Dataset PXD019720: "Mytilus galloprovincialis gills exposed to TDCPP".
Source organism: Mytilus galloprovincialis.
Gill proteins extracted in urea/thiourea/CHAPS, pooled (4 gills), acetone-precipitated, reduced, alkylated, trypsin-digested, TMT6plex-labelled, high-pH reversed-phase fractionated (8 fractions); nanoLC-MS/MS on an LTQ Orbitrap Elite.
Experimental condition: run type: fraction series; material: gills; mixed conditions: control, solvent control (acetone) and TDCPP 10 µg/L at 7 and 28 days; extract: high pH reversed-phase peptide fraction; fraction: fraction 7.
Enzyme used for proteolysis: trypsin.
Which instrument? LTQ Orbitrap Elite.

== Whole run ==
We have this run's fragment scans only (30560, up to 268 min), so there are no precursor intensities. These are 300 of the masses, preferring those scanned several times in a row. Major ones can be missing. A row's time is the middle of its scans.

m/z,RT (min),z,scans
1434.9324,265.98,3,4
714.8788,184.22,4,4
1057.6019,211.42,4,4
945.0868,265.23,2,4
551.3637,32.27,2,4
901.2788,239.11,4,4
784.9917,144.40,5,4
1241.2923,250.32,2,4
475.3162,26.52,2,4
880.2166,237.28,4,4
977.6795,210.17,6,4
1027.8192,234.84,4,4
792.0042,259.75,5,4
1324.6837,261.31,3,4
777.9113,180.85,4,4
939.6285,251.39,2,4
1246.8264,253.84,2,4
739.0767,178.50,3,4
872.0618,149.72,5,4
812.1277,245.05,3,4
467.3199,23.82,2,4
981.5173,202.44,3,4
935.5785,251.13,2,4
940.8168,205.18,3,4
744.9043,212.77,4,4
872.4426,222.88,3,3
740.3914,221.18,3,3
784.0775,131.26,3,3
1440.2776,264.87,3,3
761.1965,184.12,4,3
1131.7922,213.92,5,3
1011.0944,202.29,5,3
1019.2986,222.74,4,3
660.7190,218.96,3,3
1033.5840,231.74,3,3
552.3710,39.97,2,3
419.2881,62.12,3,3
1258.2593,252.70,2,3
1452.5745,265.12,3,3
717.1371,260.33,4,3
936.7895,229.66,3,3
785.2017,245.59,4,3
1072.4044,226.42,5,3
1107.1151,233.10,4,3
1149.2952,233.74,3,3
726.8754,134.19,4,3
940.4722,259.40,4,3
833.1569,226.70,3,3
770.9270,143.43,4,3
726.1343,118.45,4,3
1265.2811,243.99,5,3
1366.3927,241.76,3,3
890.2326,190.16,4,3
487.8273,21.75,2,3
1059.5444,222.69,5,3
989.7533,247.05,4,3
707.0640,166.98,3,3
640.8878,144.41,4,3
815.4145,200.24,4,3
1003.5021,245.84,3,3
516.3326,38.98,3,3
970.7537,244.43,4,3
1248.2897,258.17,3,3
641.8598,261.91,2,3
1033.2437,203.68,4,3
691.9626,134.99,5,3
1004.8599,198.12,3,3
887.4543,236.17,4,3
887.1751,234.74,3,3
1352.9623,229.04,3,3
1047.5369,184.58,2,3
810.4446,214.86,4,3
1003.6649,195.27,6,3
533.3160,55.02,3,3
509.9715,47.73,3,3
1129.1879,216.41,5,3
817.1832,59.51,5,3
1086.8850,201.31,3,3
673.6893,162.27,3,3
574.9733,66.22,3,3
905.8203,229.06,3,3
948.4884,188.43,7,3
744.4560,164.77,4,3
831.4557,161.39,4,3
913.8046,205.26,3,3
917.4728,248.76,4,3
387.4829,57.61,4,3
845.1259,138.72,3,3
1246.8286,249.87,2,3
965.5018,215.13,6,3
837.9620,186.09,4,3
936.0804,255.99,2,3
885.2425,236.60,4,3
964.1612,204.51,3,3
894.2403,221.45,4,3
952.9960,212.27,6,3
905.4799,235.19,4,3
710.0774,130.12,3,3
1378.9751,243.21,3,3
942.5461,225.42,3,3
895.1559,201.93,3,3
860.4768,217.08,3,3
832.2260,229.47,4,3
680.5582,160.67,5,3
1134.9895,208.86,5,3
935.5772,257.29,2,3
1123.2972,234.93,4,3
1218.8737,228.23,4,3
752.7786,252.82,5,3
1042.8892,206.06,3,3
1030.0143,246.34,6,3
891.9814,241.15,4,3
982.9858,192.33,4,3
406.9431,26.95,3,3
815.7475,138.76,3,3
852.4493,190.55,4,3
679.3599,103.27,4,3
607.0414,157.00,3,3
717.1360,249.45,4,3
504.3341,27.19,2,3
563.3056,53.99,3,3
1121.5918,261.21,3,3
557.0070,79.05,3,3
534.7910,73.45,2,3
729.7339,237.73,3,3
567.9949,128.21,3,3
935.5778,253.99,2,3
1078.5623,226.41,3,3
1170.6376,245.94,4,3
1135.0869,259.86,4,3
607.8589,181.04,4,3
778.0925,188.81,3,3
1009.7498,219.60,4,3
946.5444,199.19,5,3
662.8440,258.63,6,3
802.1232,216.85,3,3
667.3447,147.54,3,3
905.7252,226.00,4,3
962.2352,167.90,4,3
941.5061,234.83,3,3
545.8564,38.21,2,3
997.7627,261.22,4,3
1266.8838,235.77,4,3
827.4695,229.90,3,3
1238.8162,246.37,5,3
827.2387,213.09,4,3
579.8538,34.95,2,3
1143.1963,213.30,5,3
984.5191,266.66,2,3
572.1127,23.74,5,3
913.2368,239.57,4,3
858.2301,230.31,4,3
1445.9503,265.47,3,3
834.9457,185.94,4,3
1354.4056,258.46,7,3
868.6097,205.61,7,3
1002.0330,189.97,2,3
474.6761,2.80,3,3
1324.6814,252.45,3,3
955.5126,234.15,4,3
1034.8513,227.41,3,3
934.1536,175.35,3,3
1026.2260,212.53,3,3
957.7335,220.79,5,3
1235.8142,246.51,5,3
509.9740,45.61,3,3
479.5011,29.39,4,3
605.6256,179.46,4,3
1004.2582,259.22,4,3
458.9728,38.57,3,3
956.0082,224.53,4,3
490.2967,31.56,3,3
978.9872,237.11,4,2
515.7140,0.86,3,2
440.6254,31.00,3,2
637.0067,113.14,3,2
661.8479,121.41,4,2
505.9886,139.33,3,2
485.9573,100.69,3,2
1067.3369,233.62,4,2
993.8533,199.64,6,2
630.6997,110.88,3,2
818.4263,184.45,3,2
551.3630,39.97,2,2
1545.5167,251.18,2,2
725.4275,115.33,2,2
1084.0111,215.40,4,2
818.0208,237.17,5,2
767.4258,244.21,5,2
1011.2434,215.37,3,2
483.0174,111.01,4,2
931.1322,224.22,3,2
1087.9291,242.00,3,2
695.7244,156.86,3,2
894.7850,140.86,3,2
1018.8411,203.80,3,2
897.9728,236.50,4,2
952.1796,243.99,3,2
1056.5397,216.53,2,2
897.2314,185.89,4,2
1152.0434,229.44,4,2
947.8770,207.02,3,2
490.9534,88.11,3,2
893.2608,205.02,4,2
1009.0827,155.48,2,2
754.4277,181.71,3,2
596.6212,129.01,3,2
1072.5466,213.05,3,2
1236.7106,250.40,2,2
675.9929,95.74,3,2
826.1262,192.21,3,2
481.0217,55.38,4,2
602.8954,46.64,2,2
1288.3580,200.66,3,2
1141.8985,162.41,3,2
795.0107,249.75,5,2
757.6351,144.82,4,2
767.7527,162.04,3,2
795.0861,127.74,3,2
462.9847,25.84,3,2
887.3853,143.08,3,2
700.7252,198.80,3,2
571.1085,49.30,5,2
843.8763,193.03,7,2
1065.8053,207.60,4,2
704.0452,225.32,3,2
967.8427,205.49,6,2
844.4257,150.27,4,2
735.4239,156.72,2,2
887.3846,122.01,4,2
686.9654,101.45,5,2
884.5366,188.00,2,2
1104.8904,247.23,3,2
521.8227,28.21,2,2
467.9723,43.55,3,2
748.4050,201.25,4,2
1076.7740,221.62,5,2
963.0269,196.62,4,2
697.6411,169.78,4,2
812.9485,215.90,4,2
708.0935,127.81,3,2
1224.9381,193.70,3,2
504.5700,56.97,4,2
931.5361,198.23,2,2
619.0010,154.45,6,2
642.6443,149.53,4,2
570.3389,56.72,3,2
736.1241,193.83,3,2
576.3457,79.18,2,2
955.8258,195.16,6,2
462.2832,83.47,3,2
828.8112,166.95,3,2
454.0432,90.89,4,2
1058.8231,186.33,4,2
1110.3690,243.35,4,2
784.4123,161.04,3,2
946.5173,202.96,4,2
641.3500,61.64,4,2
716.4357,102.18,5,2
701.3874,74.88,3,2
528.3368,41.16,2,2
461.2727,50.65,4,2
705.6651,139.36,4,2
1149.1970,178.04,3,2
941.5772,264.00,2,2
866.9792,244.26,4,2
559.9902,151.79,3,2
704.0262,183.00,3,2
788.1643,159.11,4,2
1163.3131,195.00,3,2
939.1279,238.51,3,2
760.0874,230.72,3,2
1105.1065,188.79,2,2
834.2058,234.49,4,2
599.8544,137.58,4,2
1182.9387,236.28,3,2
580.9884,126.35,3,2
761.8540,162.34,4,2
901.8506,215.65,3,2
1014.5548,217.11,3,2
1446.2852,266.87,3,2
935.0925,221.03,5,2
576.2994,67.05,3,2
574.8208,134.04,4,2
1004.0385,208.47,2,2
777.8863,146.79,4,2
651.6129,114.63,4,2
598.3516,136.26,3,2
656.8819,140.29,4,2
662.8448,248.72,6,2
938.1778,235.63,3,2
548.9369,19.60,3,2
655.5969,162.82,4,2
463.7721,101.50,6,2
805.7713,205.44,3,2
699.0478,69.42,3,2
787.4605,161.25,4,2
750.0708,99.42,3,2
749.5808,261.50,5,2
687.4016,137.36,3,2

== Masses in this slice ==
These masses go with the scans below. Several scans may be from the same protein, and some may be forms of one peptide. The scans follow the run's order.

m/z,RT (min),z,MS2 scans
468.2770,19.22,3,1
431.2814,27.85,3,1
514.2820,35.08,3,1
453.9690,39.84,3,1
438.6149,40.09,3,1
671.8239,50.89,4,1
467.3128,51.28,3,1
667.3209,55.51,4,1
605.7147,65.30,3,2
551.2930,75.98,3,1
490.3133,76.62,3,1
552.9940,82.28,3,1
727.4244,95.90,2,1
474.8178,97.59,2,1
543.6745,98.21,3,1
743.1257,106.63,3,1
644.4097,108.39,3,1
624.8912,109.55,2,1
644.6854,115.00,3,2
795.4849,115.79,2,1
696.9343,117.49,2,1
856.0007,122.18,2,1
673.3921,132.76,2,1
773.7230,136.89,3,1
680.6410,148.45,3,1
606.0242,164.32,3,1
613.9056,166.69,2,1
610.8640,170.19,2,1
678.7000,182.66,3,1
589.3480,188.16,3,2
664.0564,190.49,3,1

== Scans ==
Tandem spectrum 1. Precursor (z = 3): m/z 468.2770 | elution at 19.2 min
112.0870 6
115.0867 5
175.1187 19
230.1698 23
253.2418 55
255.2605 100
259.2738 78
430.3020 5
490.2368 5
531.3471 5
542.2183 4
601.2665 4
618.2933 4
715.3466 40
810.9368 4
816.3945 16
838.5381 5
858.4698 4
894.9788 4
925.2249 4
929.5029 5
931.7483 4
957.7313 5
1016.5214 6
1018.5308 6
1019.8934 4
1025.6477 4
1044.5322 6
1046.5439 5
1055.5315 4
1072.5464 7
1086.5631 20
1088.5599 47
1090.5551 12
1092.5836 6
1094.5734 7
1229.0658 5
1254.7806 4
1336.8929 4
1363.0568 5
Best candidate: [+229.1629]-K[+229.1629]TPQSNNR
Match probability: 99%
From: Antigen KI-67 (MGAL_10B066930, A0A8B6CXX8)
Interpreted peaks:
715.3466 → y6
230.1698 → tag ion
175.1187 → y1
816.3945 → y7
112.0870 → imm(R-NH3)
490.2368 → y4
618.2933 → y5
601.2665 → y5-NH3

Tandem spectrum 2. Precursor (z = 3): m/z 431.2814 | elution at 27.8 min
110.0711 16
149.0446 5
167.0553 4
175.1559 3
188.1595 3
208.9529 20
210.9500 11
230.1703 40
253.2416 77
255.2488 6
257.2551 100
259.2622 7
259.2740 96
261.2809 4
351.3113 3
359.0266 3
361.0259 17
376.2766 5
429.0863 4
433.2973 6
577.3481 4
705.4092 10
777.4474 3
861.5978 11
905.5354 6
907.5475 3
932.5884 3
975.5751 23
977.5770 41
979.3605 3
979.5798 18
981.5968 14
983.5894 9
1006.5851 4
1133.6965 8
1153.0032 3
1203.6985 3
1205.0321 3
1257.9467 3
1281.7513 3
Best candidate: [+229.1629]-K[+229.1629]AGGSGK[+229.1629]
Match probability: 85%
From: WH2 domain-containing protein (MGAL_10B008277, A0A8B6HV91)
Interpreted peaks:
230.1703 → tag ion
705.4092 → y6
433.2973 → y2
376.2766 → y1
577.3481 → y4

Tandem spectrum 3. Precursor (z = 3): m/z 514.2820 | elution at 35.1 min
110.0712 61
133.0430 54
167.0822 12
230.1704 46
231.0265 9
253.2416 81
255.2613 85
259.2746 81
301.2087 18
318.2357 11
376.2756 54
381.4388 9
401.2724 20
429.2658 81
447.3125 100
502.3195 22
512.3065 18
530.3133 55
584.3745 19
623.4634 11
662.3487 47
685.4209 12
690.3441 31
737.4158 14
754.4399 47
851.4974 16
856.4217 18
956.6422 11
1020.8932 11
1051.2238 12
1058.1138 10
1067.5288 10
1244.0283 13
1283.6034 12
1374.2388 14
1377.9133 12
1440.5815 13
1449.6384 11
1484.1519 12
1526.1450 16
Best candidate: [+229.1629]-AQTC[+57.0215]PS[-18.0106]THAK[+229.1629]
Match probability: 90%
From: Uncharacterized protein (MGAL_10B077682, A0A8B6BZV6)
Interpreted peaks:
447.3125 → y2
429.2658 → b2
110.0712 → imm(H)
530.3133 → b3
133.0430 → imm(C(cam))
376.2756 → y1
754.4399 → y5
662.3487 → a4
230.1704 → tag ion
690.3441 → b4
502.3195 → a3
401.2724 → a2
584.3745 → y3
301.2087 → b1
856.4217 → b6
512.3065 → b3-H2O
851.4974 → y6
737.4158 → y5-NH3
167.0822 → internal PS[-18.0106]
685.4209 → y4

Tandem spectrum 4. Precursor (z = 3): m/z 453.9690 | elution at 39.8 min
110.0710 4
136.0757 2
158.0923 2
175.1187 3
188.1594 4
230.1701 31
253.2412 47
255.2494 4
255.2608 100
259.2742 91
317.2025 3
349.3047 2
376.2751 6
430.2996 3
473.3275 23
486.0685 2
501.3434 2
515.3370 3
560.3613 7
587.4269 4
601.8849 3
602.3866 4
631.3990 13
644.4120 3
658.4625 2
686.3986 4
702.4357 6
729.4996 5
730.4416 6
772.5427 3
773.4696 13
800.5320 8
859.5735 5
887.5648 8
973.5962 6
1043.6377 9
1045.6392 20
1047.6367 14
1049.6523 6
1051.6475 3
Best candidate: [+229.1629]-K[+229.1629]AAASPK[+229.1629]
Match probability: 99%
From: Antigen KI-67 (MGAL_10B066930, A0A8B6CXX8)
Interpreted peaks:
230.1701 → tag ion
473.3275 → y2
631.3990 → y4
773.4696 → y6
887.5648 → b5
800.5320 → b4
560.3613 → y3
376.2751 → y1
702.4357 → y5
859.5735 → a5
729.4996 → b3
587.4269 → b1
772.5427 → a4
658.4625 → b2

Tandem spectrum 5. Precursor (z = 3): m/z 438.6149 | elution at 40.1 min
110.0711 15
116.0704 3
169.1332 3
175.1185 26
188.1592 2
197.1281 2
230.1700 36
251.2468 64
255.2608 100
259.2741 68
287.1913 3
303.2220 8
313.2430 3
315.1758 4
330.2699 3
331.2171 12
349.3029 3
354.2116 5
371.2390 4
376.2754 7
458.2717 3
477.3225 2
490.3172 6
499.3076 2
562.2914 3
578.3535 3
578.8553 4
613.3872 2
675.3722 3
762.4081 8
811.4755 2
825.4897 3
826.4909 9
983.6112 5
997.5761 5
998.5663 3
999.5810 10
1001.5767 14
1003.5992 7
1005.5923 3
Best candidate: [+229.1629]-TPAK[+229.1629]SPVR
Match probability: 90%
From: Antigen KI-67 (MGAL_10B066930, A0A8B6CXX8)
Interpreted peaks:
230.1700 → tag ion
175.1185 → y1
331.2171 → b1
303.2220 → a1
983.6112 → y7
354.2116 → y3-NH3
371.2390 → y3
458.2717 → y4
499.3076 → b3

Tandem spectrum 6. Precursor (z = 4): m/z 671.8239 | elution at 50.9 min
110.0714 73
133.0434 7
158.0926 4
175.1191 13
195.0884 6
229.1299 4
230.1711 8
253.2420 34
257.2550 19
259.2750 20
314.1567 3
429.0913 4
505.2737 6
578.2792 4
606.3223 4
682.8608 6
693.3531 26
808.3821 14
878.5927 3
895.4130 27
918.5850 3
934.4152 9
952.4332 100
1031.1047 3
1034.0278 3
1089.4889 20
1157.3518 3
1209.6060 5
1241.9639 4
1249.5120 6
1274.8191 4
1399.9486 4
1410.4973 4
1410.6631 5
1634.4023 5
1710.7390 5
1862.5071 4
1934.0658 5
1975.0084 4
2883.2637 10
Best candidate: [+229.1629]-FGK[+229.1629]DNTENAC[+57.0215]HGSDSTTSAAR
Match probability: 99%
From: Nucleoside-diphosphate kinase (MGAL_10B068071, A0A8B6C6M3)
Interpreted peaks:
952.4332 → y10
110.0714 → imm(H)
895.4130 → y9
693.3531 → y7
1089.4889 → y11
808.3821 → y8
175.1191 → y1
934.4152 → y10-H2O
230.1711 → tag ion
133.0434 → imm(C(cam))
195.0884 → internal HG
505.2737 → y5
682.8608 → b8(2+)
1249.5120 → y12
229.1299 → y2-NH3
158.0926 → y1-NH3
606.3223 → y6
578.2792 → b11(3+)

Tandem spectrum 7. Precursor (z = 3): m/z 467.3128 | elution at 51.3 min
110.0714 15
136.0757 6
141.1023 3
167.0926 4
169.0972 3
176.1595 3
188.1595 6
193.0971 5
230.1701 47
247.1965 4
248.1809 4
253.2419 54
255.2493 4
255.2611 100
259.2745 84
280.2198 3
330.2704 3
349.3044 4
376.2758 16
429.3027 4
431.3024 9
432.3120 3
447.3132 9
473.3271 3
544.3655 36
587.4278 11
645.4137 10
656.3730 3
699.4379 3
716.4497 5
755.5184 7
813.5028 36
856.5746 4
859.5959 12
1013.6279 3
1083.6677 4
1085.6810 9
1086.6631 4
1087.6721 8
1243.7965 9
Best candidate: [+229.1629]-K[+229.1629]PATPAK[+229.1629]
Match probability: 99%
From: Antigen KI-67 (MGAL_10B066930, A0A8B6CXX8)
Interpreted peaks:
230.1701 → tag ion
544.3655 → y3
813.5028 → y6
376.2758 → y1
587.4278 → b1
645.4137 → y4
447.3132 → y2
755.5184 → b3
716.4497 → y5
429.3027 → y2-H2O

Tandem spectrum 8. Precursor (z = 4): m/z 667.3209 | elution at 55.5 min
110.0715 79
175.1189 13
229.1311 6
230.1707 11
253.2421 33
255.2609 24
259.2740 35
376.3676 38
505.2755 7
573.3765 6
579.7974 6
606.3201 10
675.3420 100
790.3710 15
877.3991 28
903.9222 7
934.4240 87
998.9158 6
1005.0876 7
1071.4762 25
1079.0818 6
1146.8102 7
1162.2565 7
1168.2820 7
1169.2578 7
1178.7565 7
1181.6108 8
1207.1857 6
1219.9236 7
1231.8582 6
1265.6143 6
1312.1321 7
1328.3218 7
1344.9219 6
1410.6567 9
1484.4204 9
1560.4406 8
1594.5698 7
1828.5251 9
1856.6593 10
Best candidate: [+229.1629]-FGK[+229.1629]DNTENAC[+57.0215]HGSDS[-18.0106]TTSAAR
Match probability: 40%
From: Nucleoside-diphosphate kinase (MGAL_10B068071, A0A8B6C6M3), if the peptide is right
Interpreted peaks:
675.3420 → y7
934.4240 → y10
110.0715 → imm(H)
877.3991 → y9
1071.4762 → y11
790.3710 → y8
175.1189 → y1
230.1707 → tag ion
606.3201 → y6
505.2755 → y5
229.1311 → y2-NH3

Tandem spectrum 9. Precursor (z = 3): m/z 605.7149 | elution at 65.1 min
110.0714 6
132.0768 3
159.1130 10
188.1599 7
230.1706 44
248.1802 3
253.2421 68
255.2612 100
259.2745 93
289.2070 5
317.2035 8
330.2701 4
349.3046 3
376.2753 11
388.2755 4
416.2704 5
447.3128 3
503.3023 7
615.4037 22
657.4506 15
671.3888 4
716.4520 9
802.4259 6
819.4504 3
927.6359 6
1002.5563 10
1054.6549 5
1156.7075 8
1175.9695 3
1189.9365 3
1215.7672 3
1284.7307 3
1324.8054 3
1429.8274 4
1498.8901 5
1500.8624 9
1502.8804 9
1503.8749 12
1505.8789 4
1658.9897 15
Best candidate: [+229.1629]-SVSPAAK[+229.1629]TPAAK[+229.1629]
Match probability: 90%
From: Antigen KI-67 (MGAL_10B066930, A0A8B6CXX8)
Interpreted peaks:
230.1706 → tag ion
615.4037 → y4
376.2753 → y1
716.4520 → y5
317.2035 → b1
503.3023 → b3
416.2704 → b2
289.2070 → a1
388.2755 → a2
671.3888 → b5
1215.7672 → y8
447.3128 → y2

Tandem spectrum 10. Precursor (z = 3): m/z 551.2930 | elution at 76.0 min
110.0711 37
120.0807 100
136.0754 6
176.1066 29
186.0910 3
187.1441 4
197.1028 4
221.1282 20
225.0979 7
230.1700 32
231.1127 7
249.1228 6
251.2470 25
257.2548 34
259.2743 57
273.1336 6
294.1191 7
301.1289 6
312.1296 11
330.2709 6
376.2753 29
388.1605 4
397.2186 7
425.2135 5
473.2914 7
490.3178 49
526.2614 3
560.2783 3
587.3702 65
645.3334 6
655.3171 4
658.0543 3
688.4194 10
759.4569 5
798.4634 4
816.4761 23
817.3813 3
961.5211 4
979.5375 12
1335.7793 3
Best candidate: FTLSSHYGATPNK[+229.1629]
Match probability: 99%
From: Uncharacterized protein (MGAL_10B068679, A0A8B6CG35)
Interpreted peaks:
120.0807 → imm(F)
587.3702 → y3
490.3178 → y2
110.0711 → imm(H)
230.1700 → tag ion
376.2753 → y1
816.4761 → y6
221.1282 → a2
979.5375 → y7
312.1296 → internal SSH
688.4194 → y4
225.0979 → internal SH
294.1191 → internal SSH-H2O
473.2914 → y2-NH3
231.1127 → b2-H2O
301.1289 → internal HY
273.1336 → internal HY-CO
249.1228 → b2
136.0754 → imm(Y)
759.4569 → y5
425.2135 → internal LSSH
197.1028 → internal SH-CO
961.5211 → y7-H2O
388.1605 → internal SHY
655.3171 → b6-H2O
798.4634 → y6-H2O

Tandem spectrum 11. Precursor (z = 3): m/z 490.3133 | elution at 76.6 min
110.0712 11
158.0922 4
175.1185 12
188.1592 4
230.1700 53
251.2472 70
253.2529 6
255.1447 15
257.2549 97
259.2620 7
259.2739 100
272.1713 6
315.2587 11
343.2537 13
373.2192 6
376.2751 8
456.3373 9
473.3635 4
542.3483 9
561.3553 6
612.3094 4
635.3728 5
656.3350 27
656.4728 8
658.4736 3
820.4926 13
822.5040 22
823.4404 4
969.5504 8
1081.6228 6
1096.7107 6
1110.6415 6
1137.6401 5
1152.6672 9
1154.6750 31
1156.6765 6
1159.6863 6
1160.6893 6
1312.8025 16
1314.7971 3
Best candidate: [+229.1629]-LLK[+229.1629]PGETPR
Match probability: 99%
From: Membrane-associated progesterone receptor component (MGAL_10B000244, A0A8B6CVA6)
Interpreted peaks:
230.1700 → tag ion
656.3350 → y6
255.1447 → y2-NH3
343.2537 → b1
175.1185 → y1
315.2587 → a1
456.3373 → b2
373.2192 → y3
1096.7107 → b6
272.1713 → y2
158.0922 → y1-NH3

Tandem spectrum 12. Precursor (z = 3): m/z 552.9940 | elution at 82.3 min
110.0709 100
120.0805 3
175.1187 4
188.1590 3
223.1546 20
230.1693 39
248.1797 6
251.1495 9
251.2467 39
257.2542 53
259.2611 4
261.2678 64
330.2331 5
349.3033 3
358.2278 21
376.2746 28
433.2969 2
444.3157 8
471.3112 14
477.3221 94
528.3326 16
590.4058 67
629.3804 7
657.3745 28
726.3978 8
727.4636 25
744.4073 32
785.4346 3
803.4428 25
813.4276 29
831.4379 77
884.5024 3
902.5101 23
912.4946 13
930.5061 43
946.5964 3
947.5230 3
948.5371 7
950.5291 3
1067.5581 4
Best candidate: [+229.1629]-QIGESSVHITK[+229.1629]
Match probability: 99%
From: Thyroglobulin type-1 domain-containing protein (MGAL_10B089008, A0A8B6C4T2)
Interpreted peaks:
110.0709 → imm(H)
477.3221 → y2
831.4379 → b6
590.4058 → y3
930.5061 → b7
230.1693 → tag ion
744.4073 → b5
813.4276 → b6-H2O
657.3745 → b4
376.2746 → y1
803.4428 → a6
727.4636 → y4
902.5101 → a7
358.2278 → b1
223.1546 → internal HI-CO
528.3326 → b3
471.3112 → b2
912.4946 → b7-H2O
251.1495 → internal HI
726.3978 → b5-H2O
629.3804 → a4
330.2331 → a1
1067.5581 → b8

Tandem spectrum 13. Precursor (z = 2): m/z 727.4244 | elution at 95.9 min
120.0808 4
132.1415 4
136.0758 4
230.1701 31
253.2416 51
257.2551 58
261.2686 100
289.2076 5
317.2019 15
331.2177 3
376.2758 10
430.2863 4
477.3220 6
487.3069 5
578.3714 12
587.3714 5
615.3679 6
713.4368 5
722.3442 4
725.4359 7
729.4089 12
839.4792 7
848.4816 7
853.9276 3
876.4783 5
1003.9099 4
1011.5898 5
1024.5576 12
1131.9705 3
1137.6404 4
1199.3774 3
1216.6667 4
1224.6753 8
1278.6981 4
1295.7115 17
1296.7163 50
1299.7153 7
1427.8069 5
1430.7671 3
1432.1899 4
Best candidate: [+229.1629]-SIGQNFTTK[+229.1629]
Match probability: 99%
From: Fibrinogen-related protein 3 (FREP3, E6ZCD5)
Interpreted peaks:
230.1701 → tag ion
317.2019 → b1
1024.5576 → y7
729.4089 → b5
578.3714 → y3
376.2758 → y1
848.4816 → a6
725.4359 → y4
839.4792 → y5
615.3679 → b4
477.3220 → y2
876.4783 → b6
487.3069 → b3
289.2076 → a1
587.3714 → a4
1137.6404 → y8
430.2863 → b2
120.0808 → imm(F)

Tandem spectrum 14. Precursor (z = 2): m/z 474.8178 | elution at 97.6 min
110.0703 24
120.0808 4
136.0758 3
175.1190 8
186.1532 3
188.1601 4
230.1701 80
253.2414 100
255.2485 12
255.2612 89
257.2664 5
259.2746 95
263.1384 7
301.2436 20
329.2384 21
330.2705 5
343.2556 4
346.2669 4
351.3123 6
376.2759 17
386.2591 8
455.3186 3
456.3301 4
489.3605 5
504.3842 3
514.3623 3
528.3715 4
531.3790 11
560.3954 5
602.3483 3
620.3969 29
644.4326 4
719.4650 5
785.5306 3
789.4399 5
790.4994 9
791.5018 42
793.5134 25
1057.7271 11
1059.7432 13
Best candidate: unidentified

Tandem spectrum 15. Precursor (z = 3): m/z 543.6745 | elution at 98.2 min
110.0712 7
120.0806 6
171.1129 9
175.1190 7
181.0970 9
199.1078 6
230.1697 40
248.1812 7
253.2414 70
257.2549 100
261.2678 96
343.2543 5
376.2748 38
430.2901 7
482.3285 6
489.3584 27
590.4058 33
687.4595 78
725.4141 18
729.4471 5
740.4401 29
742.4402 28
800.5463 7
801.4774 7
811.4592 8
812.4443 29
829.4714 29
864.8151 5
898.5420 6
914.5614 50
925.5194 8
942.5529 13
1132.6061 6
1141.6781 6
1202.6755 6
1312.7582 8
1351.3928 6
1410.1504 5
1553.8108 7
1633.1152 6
Best candidate: [+229.1629]-IRQDSIPTIK[+229.1629]
Match probability: 99%
From: RRM domain-containing protein (MGAL_10B048552, A0A8B6E7S3)
Interpreted peaks:
687.4595 → y4
914.5614 → a6
230.1697 → tag ion
376.2748 → y1
590.4058 → y3
812.4443 → b5-NH3
829.4714 → b5
742.4402 → b4
489.3584 → y2
725.4141 → b4-NH3
942.5529 → b6
811.4592 → b5-H2O
801.4774 → a5
800.5463 → y5
482.3285 → b2-NH3
343.2543 → b1

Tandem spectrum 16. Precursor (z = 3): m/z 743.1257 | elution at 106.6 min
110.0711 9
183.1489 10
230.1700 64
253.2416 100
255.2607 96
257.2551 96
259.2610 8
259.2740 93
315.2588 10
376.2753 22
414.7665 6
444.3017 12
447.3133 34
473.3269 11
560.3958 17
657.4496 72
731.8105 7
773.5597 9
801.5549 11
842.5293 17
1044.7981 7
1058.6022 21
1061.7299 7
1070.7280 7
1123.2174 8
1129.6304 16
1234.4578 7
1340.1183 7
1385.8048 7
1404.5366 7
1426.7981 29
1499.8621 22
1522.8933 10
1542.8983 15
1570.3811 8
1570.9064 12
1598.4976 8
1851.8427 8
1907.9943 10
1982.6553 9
Best candidate: [+229.1629]-LTK[+229.1629]PTVASEGGAPIAK[+229.1629]
Match probability: 99%
From: Uncharacterized protein (MGAL_10B061799, A0A8B6EIM8)
Interpreted peaks:
657.4496 → y4
230.1700 → tag ion
447.3133 → y2
1426.7981 → y13
1499.8621 → b11
376.2753 → y1
1058.6022 → y9
560.3958 → y3
842.5293 → y7
1129.6304 → y10
444.3017 → b2
1570.9064 → b12
801.5549 → b3
315.2588 → a1
773.5597 → a3

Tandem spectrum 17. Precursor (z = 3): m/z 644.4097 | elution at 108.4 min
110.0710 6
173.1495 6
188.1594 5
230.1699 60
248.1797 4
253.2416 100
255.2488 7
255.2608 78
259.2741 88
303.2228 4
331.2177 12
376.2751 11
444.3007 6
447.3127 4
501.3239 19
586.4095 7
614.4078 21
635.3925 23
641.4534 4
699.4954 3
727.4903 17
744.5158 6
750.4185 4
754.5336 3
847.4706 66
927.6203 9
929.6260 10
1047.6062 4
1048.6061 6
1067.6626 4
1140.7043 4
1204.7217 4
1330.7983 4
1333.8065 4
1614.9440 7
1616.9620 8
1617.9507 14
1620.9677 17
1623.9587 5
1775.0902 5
Best candidate: [+229.1629]-TLGIIK[+229.1629]PDSTAK[+229.1629]
Match probability: 99%
From: Nucleoside-diphosphate kinase (MGAL_10B068071, A0A8B6C6M3)
Interpreted peaks:
847.4706 → y6
230.1699 → tag ion
635.3925 → y4
614.4078 → b4
501.3239 → b3
727.4903 → b5
331.2177 → b1
376.2751 → y1
586.4095 → a4
444.3007 → b2
303.2228 → a1
750.4185 → y5
1204.7217 → y7
447.3127 → y2
641.4534 → internal GIIK[+229.1629]
699.4954 → a5

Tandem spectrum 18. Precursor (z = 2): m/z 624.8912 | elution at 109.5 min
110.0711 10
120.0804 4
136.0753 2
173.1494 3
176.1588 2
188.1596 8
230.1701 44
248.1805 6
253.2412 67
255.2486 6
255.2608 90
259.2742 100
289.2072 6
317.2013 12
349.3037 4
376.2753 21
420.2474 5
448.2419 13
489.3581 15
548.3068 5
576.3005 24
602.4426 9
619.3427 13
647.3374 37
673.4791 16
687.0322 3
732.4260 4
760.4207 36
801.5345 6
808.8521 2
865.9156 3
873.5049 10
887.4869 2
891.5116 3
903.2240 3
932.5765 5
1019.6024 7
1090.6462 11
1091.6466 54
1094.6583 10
Best candidate: [+229.1629]-SMQALIK[+229.1629]
Match probability: 99%
From: Charged multivesicular body protein 3 (MGAL_10B085730, A0A8B6DAR3)
Interpreted peaks:
230.1701 → tag ion
647.3374 → b4
760.4207 → b5
576.3005 → b3
376.2753 → y1
673.4791 → y4
489.3581 → y2
619.3427 → a4
448.2419 → b2
317.2013 → b1
873.5049 → b6
602.4426 → y3
289.2072 → a1
801.5345 → y5
548.3068 → a3
420.2474 → a2
932.5765 → y6
732.4260 → a5

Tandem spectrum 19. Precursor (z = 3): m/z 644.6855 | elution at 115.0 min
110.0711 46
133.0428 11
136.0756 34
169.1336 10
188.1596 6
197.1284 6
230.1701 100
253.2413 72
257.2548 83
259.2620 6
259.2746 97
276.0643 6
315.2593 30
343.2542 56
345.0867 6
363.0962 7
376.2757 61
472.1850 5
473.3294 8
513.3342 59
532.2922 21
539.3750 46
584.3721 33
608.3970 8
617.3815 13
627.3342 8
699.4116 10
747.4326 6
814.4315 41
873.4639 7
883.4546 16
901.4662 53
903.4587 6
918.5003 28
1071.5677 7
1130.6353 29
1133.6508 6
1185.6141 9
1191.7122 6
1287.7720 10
Best candidate: [+229.1629]-IPVC[+57.0215]DSIGNYAHK[+229.1629]
Match probability: 99%
From: Thyroglobulin type-1 domain-containing protein (MGAL_10B089008, A0A8B6C4T2)
Interpreted peaks:
230.1701 → tag ion
376.2757 → y1
513.3342 → y2
343.2542 → b1
901.4662 → b6
110.0711 → imm(H)
539.3750 → b3
814.4315 → b5
136.0756 → imm(Y)
584.3721 → y3
315.2593 → a1
918.5003 → y6
883.4546 → b6-H2O
133.0428 → imm(C(cam))
699.4116 → b4
169.1336 → internal PV-CO
1185.6141 → b9
1071.5677 → b8
873.4639 → a6
363.0962 → internal C[+57.0215]DS
747.4326 → y4
276.0643 → internal C[+57.0215]D
197.1284 → internal PV
345.0867 → internal C[+57.0215]DS-H2O
472.1850 → internal PVC[+57.0215]D

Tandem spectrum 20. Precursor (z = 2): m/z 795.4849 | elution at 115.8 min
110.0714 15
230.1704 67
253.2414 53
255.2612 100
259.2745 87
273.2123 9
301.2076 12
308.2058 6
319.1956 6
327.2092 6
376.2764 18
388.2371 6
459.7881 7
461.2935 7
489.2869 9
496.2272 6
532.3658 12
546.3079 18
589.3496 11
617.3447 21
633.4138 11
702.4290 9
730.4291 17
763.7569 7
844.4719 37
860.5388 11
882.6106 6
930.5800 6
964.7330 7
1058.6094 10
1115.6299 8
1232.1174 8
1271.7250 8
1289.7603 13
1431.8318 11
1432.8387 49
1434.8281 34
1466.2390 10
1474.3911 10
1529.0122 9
Best candidate: [+229.1629]-ASTGALNLTGVK[+229.1629]
Match probability: 99%
From: Antigen KI-67 (MGAL_10B066930, A0A8B6CXX8)
Interpreted peaks:
230.1704 → tag ion
844.4719 → b7
617.3447 → b5
546.3079 → b4
376.2764 → y1
730.4291 → b6
1289.7603 → y11
301.2076 → b1
532.3658 → y3
633.4138 → y4
589.3496 → a5
860.5388 → y6
1058.6094 → b9
489.2869 → b3
273.2123 → a1
1115.6299 → b10
461.2935 → a3
388.2371 → b2

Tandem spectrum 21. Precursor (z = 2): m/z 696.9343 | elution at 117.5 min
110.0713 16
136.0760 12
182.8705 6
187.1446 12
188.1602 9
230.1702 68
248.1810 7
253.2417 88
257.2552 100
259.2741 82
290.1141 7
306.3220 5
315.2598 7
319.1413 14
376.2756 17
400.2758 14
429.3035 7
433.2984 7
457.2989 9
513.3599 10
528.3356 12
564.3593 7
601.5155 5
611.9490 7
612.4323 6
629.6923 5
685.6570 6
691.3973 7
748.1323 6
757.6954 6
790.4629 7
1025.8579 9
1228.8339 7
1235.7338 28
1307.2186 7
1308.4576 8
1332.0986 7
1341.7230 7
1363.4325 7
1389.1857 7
Best candidate: [+229.1629]-NLAYVAVGK[+229.1629]
Match probability: 85%
From: Proteasome component ECM29 (MGAL_10B031226, A0A8B6HK58)
Interpreted peaks:
230.1702 → tag ion
376.2756 → y1
136.0760 → imm(Y)
528.3356 → b3
457.2989 → b2
790.4629 → b5
691.3973 → b4
433.2984 → y2
429.3035 → a2

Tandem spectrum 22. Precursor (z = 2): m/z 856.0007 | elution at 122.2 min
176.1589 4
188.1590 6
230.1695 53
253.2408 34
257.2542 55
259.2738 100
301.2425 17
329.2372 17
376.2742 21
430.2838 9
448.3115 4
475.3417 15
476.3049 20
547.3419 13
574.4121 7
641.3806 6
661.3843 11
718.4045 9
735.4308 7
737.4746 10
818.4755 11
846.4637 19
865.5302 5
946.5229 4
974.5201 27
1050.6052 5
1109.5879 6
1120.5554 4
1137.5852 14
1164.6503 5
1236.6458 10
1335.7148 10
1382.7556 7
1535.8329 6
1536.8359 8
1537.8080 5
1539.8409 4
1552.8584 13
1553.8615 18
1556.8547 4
Best candidate: [+229.1629]-VFANGQQYVVK[+229.1629]
Match probability: 99%
From: Uncharacterized protein (MGAL_10B068679, A0A8B6CG35)
Interpreted peaks:
230.1695 → tag ion
974.5201 → b7
376.2742 → y1
476.3049 → b2
846.4637 → b6
329.2372 → b1
301.2425 → a1
475.3417 → y2
1137.5852 → b8
547.3419 → b3
661.3843 → b4
1236.6458 → b9
737.4746 → y4
1335.7148 → b10
718.4045 → b5
574.4121 → y3
1382.7556 → y10
1109.5879 → a8
1050.6052 → y7
865.5302 → y5
1164.6503 → y8
448.3115 → a2
1120.5554 → b8-NH3
946.5229 → a7

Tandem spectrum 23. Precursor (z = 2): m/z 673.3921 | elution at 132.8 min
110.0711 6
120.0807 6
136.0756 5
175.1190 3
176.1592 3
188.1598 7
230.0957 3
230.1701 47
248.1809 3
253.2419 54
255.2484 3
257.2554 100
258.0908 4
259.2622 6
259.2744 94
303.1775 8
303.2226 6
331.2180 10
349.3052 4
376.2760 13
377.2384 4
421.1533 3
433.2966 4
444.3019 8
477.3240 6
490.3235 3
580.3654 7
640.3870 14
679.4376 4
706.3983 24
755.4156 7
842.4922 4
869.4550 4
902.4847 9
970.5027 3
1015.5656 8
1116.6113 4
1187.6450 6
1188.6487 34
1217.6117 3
Best candidate: [+229.1629]-TLFDYTK[+229.1629]
Match probability: 99%
From: Uncharacterized protein (MGAL_10B068679, A0A8B6CG35)
Interpreted peaks:
230.1701 → tag ion
706.3983 → b4
640.3870 → y3
376.2760 → y1
331.2180 → b1
902.4847 → y5
444.3019 → b2
1015.5656 → y6
755.4156 → y4
120.0807 → imm(F)
477.3240 → y2
303.2226 → a1
136.0756 → imm(Y)
869.4550 → b5
970.5027 → b6

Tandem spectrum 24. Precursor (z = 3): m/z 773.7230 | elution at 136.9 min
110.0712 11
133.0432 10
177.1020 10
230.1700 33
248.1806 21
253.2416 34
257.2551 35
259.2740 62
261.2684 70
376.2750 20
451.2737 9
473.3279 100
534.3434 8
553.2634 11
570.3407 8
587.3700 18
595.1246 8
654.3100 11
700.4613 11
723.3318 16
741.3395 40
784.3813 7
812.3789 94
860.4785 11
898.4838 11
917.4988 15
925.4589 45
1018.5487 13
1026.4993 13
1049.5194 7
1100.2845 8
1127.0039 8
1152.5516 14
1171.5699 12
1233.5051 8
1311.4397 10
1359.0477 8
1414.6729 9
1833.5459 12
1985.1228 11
Best candidate: [+229.1629]-C[+57.0215]YTSAITGSMTGC[+57.0215]LNPK[+229.1629]
Match probability: 99%
From: Uncharacterized protein (MGAL_10B068679, A0A8B6CG35)
Interpreted peaks:
473.3279 → y2
812.3789 → b5
925.4589 → b6
741.3395 → b4
230.1700 → tag ion
376.2750 → y1
587.3700 → y3
723.3318 → b4-H2O
917.4988 → y6
1152.5516 → b9-H2O
1026.4993 → b7
1018.5487 → y7
700.4613 → y4
553.2634 → b2
654.3100 → b3
860.4785 → y5
133.0432 → imm(C(cam))
570.3407 → y3-NH3
784.3813 → a5

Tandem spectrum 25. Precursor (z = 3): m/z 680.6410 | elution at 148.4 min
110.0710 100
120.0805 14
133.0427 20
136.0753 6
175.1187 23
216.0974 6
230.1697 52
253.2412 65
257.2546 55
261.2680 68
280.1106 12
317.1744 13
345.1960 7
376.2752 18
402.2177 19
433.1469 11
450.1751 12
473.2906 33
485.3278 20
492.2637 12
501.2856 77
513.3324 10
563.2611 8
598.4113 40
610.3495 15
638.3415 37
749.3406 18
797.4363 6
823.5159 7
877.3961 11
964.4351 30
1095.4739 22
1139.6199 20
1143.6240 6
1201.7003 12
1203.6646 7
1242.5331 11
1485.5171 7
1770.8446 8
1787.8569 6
Best candidate: [+229.1629]-DGVHC[+57.0215]FMSQWLC[+57.0215]DR
Match probability: 99%
From: Uncharacterized protein (MGAL_10B077682, A0A8B6BZV6)
Interpreted peaks:
110.0710 → imm(H)
501.2856 → b3
230.1697 → tag ion
638.3415 → b4
473.2906 → a3
964.4351 → y7
175.1187 → y1
1095.4739 → y8
133.0427 → imm(C(cam))
402.2177 → b2
749.3406 → y5
610.3495 → a4
120.0805 → imm(F)
450.1751 → y3
433.1469 → y3-NH3
1242.5331 → y9
877.3961 → y6
563.2611 → y4
345.1960 → b1
216.0974 → internal SQ

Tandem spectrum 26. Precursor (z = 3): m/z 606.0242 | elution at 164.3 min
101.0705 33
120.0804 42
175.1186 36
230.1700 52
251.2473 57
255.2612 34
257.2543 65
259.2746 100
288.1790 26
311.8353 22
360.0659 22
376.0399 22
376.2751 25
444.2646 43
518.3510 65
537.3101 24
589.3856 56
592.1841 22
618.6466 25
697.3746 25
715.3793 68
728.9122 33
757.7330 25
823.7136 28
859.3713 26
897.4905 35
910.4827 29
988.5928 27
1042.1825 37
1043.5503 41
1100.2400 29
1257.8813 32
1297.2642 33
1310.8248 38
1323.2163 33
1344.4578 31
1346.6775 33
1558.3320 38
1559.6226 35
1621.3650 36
Best candidate: [+229.1629]-VDPSSLSQAIAAAK[+229.1629]
Match probability: 98%
From: Uncharacterized protein (MGAL_10B002075, A0A8B6DMK9)
Interpreted peaks:
715.3793 → b5
518.3510 → y3
589.3856 → y4
230.1700 → tag ion
444.2646 → b2
1043.5503 → b8
897.4905 → b7-H2O
101.0705 → imm(Q)
988.5928 → y8
376.2751 → y1
697.3746 → b5-H2O

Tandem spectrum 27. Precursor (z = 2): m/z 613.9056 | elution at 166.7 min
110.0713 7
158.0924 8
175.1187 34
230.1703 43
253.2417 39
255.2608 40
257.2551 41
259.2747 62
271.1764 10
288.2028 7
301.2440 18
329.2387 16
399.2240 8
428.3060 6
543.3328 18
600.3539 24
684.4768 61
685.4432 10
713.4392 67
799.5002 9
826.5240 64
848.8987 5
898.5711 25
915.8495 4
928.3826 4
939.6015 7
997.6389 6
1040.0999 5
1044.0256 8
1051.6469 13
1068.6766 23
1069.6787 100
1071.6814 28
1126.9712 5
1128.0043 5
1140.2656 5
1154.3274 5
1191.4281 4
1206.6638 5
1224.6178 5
Best candidate: [+229.1629]-VVDGLLILR
Match probability: 99%
From: Peptidyl-prolyl cis-trans isomerase (MGAL_10B083897, A0A8B6F8T9)
Interpreted peaks:
713.4392 → b5
826.5240 → b6
684.4768 → y6
230.1703 → tag ion
175.1187 → y1
898.5711 → y8
600.3539 → b4
301.2440 → a1
543.3328 → b3
329.2387 → b1
271.1764 → y2-NH3
685.4432 → a5
799.5002 → y7
399.2240 → internal DGLL
158.0924 → y1-NH3
939.6015 → b7
288.2028 → y2
428.3060 → b2

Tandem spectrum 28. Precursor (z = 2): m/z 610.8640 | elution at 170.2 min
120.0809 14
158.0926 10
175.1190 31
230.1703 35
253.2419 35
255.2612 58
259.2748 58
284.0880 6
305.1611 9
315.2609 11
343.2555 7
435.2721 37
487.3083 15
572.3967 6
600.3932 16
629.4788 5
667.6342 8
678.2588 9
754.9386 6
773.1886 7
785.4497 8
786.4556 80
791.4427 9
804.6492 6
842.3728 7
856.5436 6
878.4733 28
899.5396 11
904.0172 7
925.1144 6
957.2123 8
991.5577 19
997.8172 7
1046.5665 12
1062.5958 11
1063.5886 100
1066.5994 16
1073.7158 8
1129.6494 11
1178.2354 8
Best candidate: [+229.1629]-LSGIADIFR
Match probability: 99%
From: Antigen KI-67 (MGAL_10B066930, A0A8B6CXX8)
Interpreted peaks:
786.4556 → b6
435.2721 → y3
230.1703 → tag ion
175.1190 → y1
878.4733 → y8
600.3932 → b4
487.3083 → b3
120.0809 → imm(F)
315.2609 → a1
899.5396 → b7
158.0926 → y1-NH3
305.1611 → y2-NH3
791.4427 → y7
343.2555 → b1
572.3967 → a4

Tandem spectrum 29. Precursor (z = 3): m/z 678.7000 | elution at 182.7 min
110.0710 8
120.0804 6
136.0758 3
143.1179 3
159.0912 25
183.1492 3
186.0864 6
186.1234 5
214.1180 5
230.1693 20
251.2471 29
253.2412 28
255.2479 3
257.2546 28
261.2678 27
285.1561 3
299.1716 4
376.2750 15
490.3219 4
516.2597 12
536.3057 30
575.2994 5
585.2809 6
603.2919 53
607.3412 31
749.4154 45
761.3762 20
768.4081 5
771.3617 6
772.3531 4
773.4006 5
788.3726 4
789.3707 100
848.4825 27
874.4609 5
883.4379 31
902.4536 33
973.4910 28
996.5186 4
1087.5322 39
Best candidate: [+229.1629]-DGNSWIANVVAAAC[+57.0215]K[+229.1629]
Match probability: 99%
From: Uncharacterized protein (MGAL_10B001637, A0A8B6CB58)
Interpreted peaks:
789.3707 → b5
603.2919 → b4
749.4154 → y5
1087.5322 → b8
902.4536 → b6
607.3412 → y3
536.3057 → y2
973.4910 → b7
848.4825 → y6
159.0912 → imm(W)
230.1693 → tag ion
761.3762 → a5
376.2750 → y1
516.2597 → b3
585.2809 → b4-H2O
186.0864 → internal AN
771.3617 → b5-H2O
575.2994 → a4
214.1180 → internal NV
186.1234 → internal NV-CO
874.4609 → a6
299.1716 → internal IAN
285.1561 → internal ANV

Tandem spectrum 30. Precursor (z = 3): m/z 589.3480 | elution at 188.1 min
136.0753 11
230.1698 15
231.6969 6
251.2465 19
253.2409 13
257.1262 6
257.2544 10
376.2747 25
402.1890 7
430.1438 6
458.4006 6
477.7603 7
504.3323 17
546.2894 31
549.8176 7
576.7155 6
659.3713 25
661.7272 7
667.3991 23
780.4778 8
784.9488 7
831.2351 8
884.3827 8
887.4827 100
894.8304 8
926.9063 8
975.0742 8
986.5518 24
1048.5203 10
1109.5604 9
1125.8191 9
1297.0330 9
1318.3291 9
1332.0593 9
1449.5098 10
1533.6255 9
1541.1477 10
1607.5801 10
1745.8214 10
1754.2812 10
Best candidate: [+229.1629]-MGQILDVIYQK[+229.1629]
Match probability: 99%
From: Nucleoside-diphosphate kinase (MGAL_10B068071, A0A8B6C6M3)
Interpreted peaks:
887.4827 → b6
546.2894 → b3
376.2747 → y1
659.3713 → b4
986.5518 → b7
667.3991 → y3
504.3323 → y2
230.1698 → tag ion
136.0753 → imm(Y)
780.4778 → y4

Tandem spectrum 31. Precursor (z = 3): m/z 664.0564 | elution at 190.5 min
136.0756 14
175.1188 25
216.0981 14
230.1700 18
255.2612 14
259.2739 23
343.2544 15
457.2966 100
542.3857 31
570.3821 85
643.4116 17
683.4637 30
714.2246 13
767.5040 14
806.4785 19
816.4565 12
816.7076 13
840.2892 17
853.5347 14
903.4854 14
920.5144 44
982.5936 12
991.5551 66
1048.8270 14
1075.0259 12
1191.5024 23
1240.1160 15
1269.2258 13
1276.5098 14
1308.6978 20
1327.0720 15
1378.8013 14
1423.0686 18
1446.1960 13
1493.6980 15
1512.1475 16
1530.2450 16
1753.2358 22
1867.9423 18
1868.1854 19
Best candidate: [+229.1629]-LNILTSQANYELLIR
Match probability: 99%
From: Fibrinogen-related protein 2 (FREP2, E6ZCD4)
Interpreted peaks:
457.2966 → b2
570.3821 → b3
991.5551 → y8
920.5144 → y7
542.3857 → a3
683.4637 → b4
175.1188 → y1
806.4785 → y6
230.1700 → tag ion
643.4116 → y5
343.2544 → b1
136.0756 → imm(Y)
853.5347 → b6-H2O
903.4854 → y7-NH3
216.0981 → internal SQ

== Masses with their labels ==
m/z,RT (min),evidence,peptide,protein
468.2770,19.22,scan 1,[+229.1629]-K[+229.1629]TPQSNNR,Antigen KI-67 (A0A8B6CXX8)
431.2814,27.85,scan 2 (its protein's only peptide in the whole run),[+229.1629]-K[+229.1629]AGGSGK[+229.1629],WH2 domain-containing protein (A0A8B6HV91) (rests on one peptide)
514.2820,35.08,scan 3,[+229.1629]-AQTC[+57.0215]PS[-18.0106]THAK[+229.1629],Uncharacterized protein (A0A8B6BZV6)
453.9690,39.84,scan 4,[+229.1629]-K[+229.1629]AAASPK[+229.1629],Antigen KI-67 (A0A8B6CXX8)
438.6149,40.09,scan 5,[+229.1629]-TPAK[+229.1629]SPVR,Antigen KI-67 (A0A8B6CXX8)
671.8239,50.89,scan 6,[+229.1629]-FGK[+229.1629]DNTENAC[+57.0215]HGSDSTTSAAR,Nucleoside-diphosphate kinase (A0A8B6C6M3)
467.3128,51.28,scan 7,[+229.1629]-K[+229.1629]PATPAK[+229.1629],Antigen KI-67 (A0A8B6CXX8)
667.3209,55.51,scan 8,[+229.1629]-FGK[+229.1629]DNTENAC[+57.0215]HGSDS[-18.0106]TTSAAR (only a guess),"Nucleoside-diphosphate kinase (A0A8B6C6M3), if the peptide is right"
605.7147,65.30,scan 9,[+229.1629]-SVSPAAK[+229.1629]TPAAK[+229.1629],Antigen KI-67 (A0A8B6CXX8)
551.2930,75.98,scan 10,FTLSSHYGATPNK[+229.1629],Uncharacterized protein (A0A8B6CG35)
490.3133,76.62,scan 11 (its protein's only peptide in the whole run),[+229.1629]-LLK[+229.1629]PGETPR,Membrane-associated progesterone receptor component (A0A8B6CVA6) (rests on one peptide)
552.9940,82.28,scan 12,[+229.1629]-QIGESSVHITK[+229.1629],Thyroglobulin type-1 domain-containing protein (A0A8B6C4T2)
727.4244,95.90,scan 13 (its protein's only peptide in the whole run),[+229.1629]-SIGQNFTTK[+229.1629],FREP3 (rests on one peptide)
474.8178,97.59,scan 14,not assigned,-
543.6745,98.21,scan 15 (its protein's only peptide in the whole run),[+229.1629]-IRQDSIPTIK[+229.1629],RRM domain-containing protein (A0A8B6E7S3) (rests on one peptide)
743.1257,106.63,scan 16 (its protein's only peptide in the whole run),[+229.1629]-LTK[+229.1629]PTVASEGGAPIAK[+229.1629],Uncharacterized protein (A0A8B6EIM8) (rests on one peptide)
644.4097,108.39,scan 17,[+229.1629]-TLGIIK[+229.1629]PDSTAK[+229.1629],Nucleoside-diphosphate kinase (A0A8B6C6M3)
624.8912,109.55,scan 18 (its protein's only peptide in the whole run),[+229.1629]-SMQALIK[+229.1629],Charged multivesicular body protein 3 (A0A8B6DAR3) (rests on one peptide)
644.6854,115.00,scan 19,[+229.1629]-IPVC[+57.0215]DSIGNYAHK[+229.1629],Thyroglobulin type-1 domain-containing protein (A0A8B6C4T2)
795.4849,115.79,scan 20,[+229.1629]-ASTGALNLTGVK[+229.1629],Antigen KI-67 (A0A8B6CXX8)
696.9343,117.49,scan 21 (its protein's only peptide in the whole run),[+229.1629]-NLAYVAVGK[+229.1629],Proteasome component ECM29 (A0A8B6HK58) (rests on one peptide)
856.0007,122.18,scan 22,[+229.1629]-VFANGQQYVVK[+229.1629],Uncharacterized protein (A0A8B6CG35)
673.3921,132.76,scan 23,[+229.1629]-TLFDYTK[+229.1629],Uncharacterized protein (A0A8B6CG35)
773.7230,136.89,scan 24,[+229.1629]-C[+57.0215]YTSAITGSMTGC[+57.0215]LNPK[+229.1629],Uncharacterized protein (A0A8B6CG35)
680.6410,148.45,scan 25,[+229.1629]-DGVHC[+57.0215]FMSQWLC[+57.0215]DR,Uncharacterized protein (A0A8B6BZV6)
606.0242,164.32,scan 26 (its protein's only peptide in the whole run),[+229.1629]-VDPSSLSQAIAAAK[+229.1629],Uncharacterized protein (A0A8B6DMK9) (rests on one peptide)
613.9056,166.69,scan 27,[+229.1629]-VVDGLLILR,Peptidyl-prolyl cis-trans isomerase (A0A8B6F8T9)
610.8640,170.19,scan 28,[+229.1629]-LSGIADIFR,Antigen KI-67 (A0A8B6CXX8)
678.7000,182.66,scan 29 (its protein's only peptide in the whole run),[+229.1629]-DGNSWIANVVAAAC[+57.0215]K[+229.1629],Uncharacterized protein (A0A8B6CB58) (rests on one peptide)
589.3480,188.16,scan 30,[+229.1629]-MGQILDVIYQK[+229.1629],Nucleoside-diphosphate kinase (A0A8B6C6M3)
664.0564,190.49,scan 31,[+229.1629]-LNILTSQANYELLIR,FREP2

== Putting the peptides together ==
- Scans 1, 4, 5, 7, 9, 20 and 28: 7 peptides of Antigen KI-67 (MGAL_10B066930, A0A8B6CXX8). These scans cover residues 381-388, 464-475, 797-804, 1044-1055, 1268-1276, 1426-1432 and 1654-1660 of its 1987 residues.
- Scans 3 and 25: 2 peptides of Uncharacterized protein (MGAL_10B077682, A0A8B6BZV6). These scans cover residues 127-136 and 182-195 of its 450 residues.
- Scans 6, 17 and 30: 3 peptides of Nucleoside-diphosphate kinase (MGAL_10B068071, A0A8B6C6M3). These scans cover residues 95-117 and 197-217 of its 378 residues. Scan 8 may belong here too.
- Scans 10, 22, 23 and 24: 4 peptides of Uncharacterized protein (MGAL_10B068679, A0A8B6CG35). These scans cover residues 63-80, 91-107 and 110-122 of its 209 residues.
- Scans 12 and 19: 2 peptides of Thyroglobulin type-1 domain-containing protein (MGAL_10B089008, A0A8B6C4T2). These scans cover residues 182-194 and 272-282 of its 288 residues.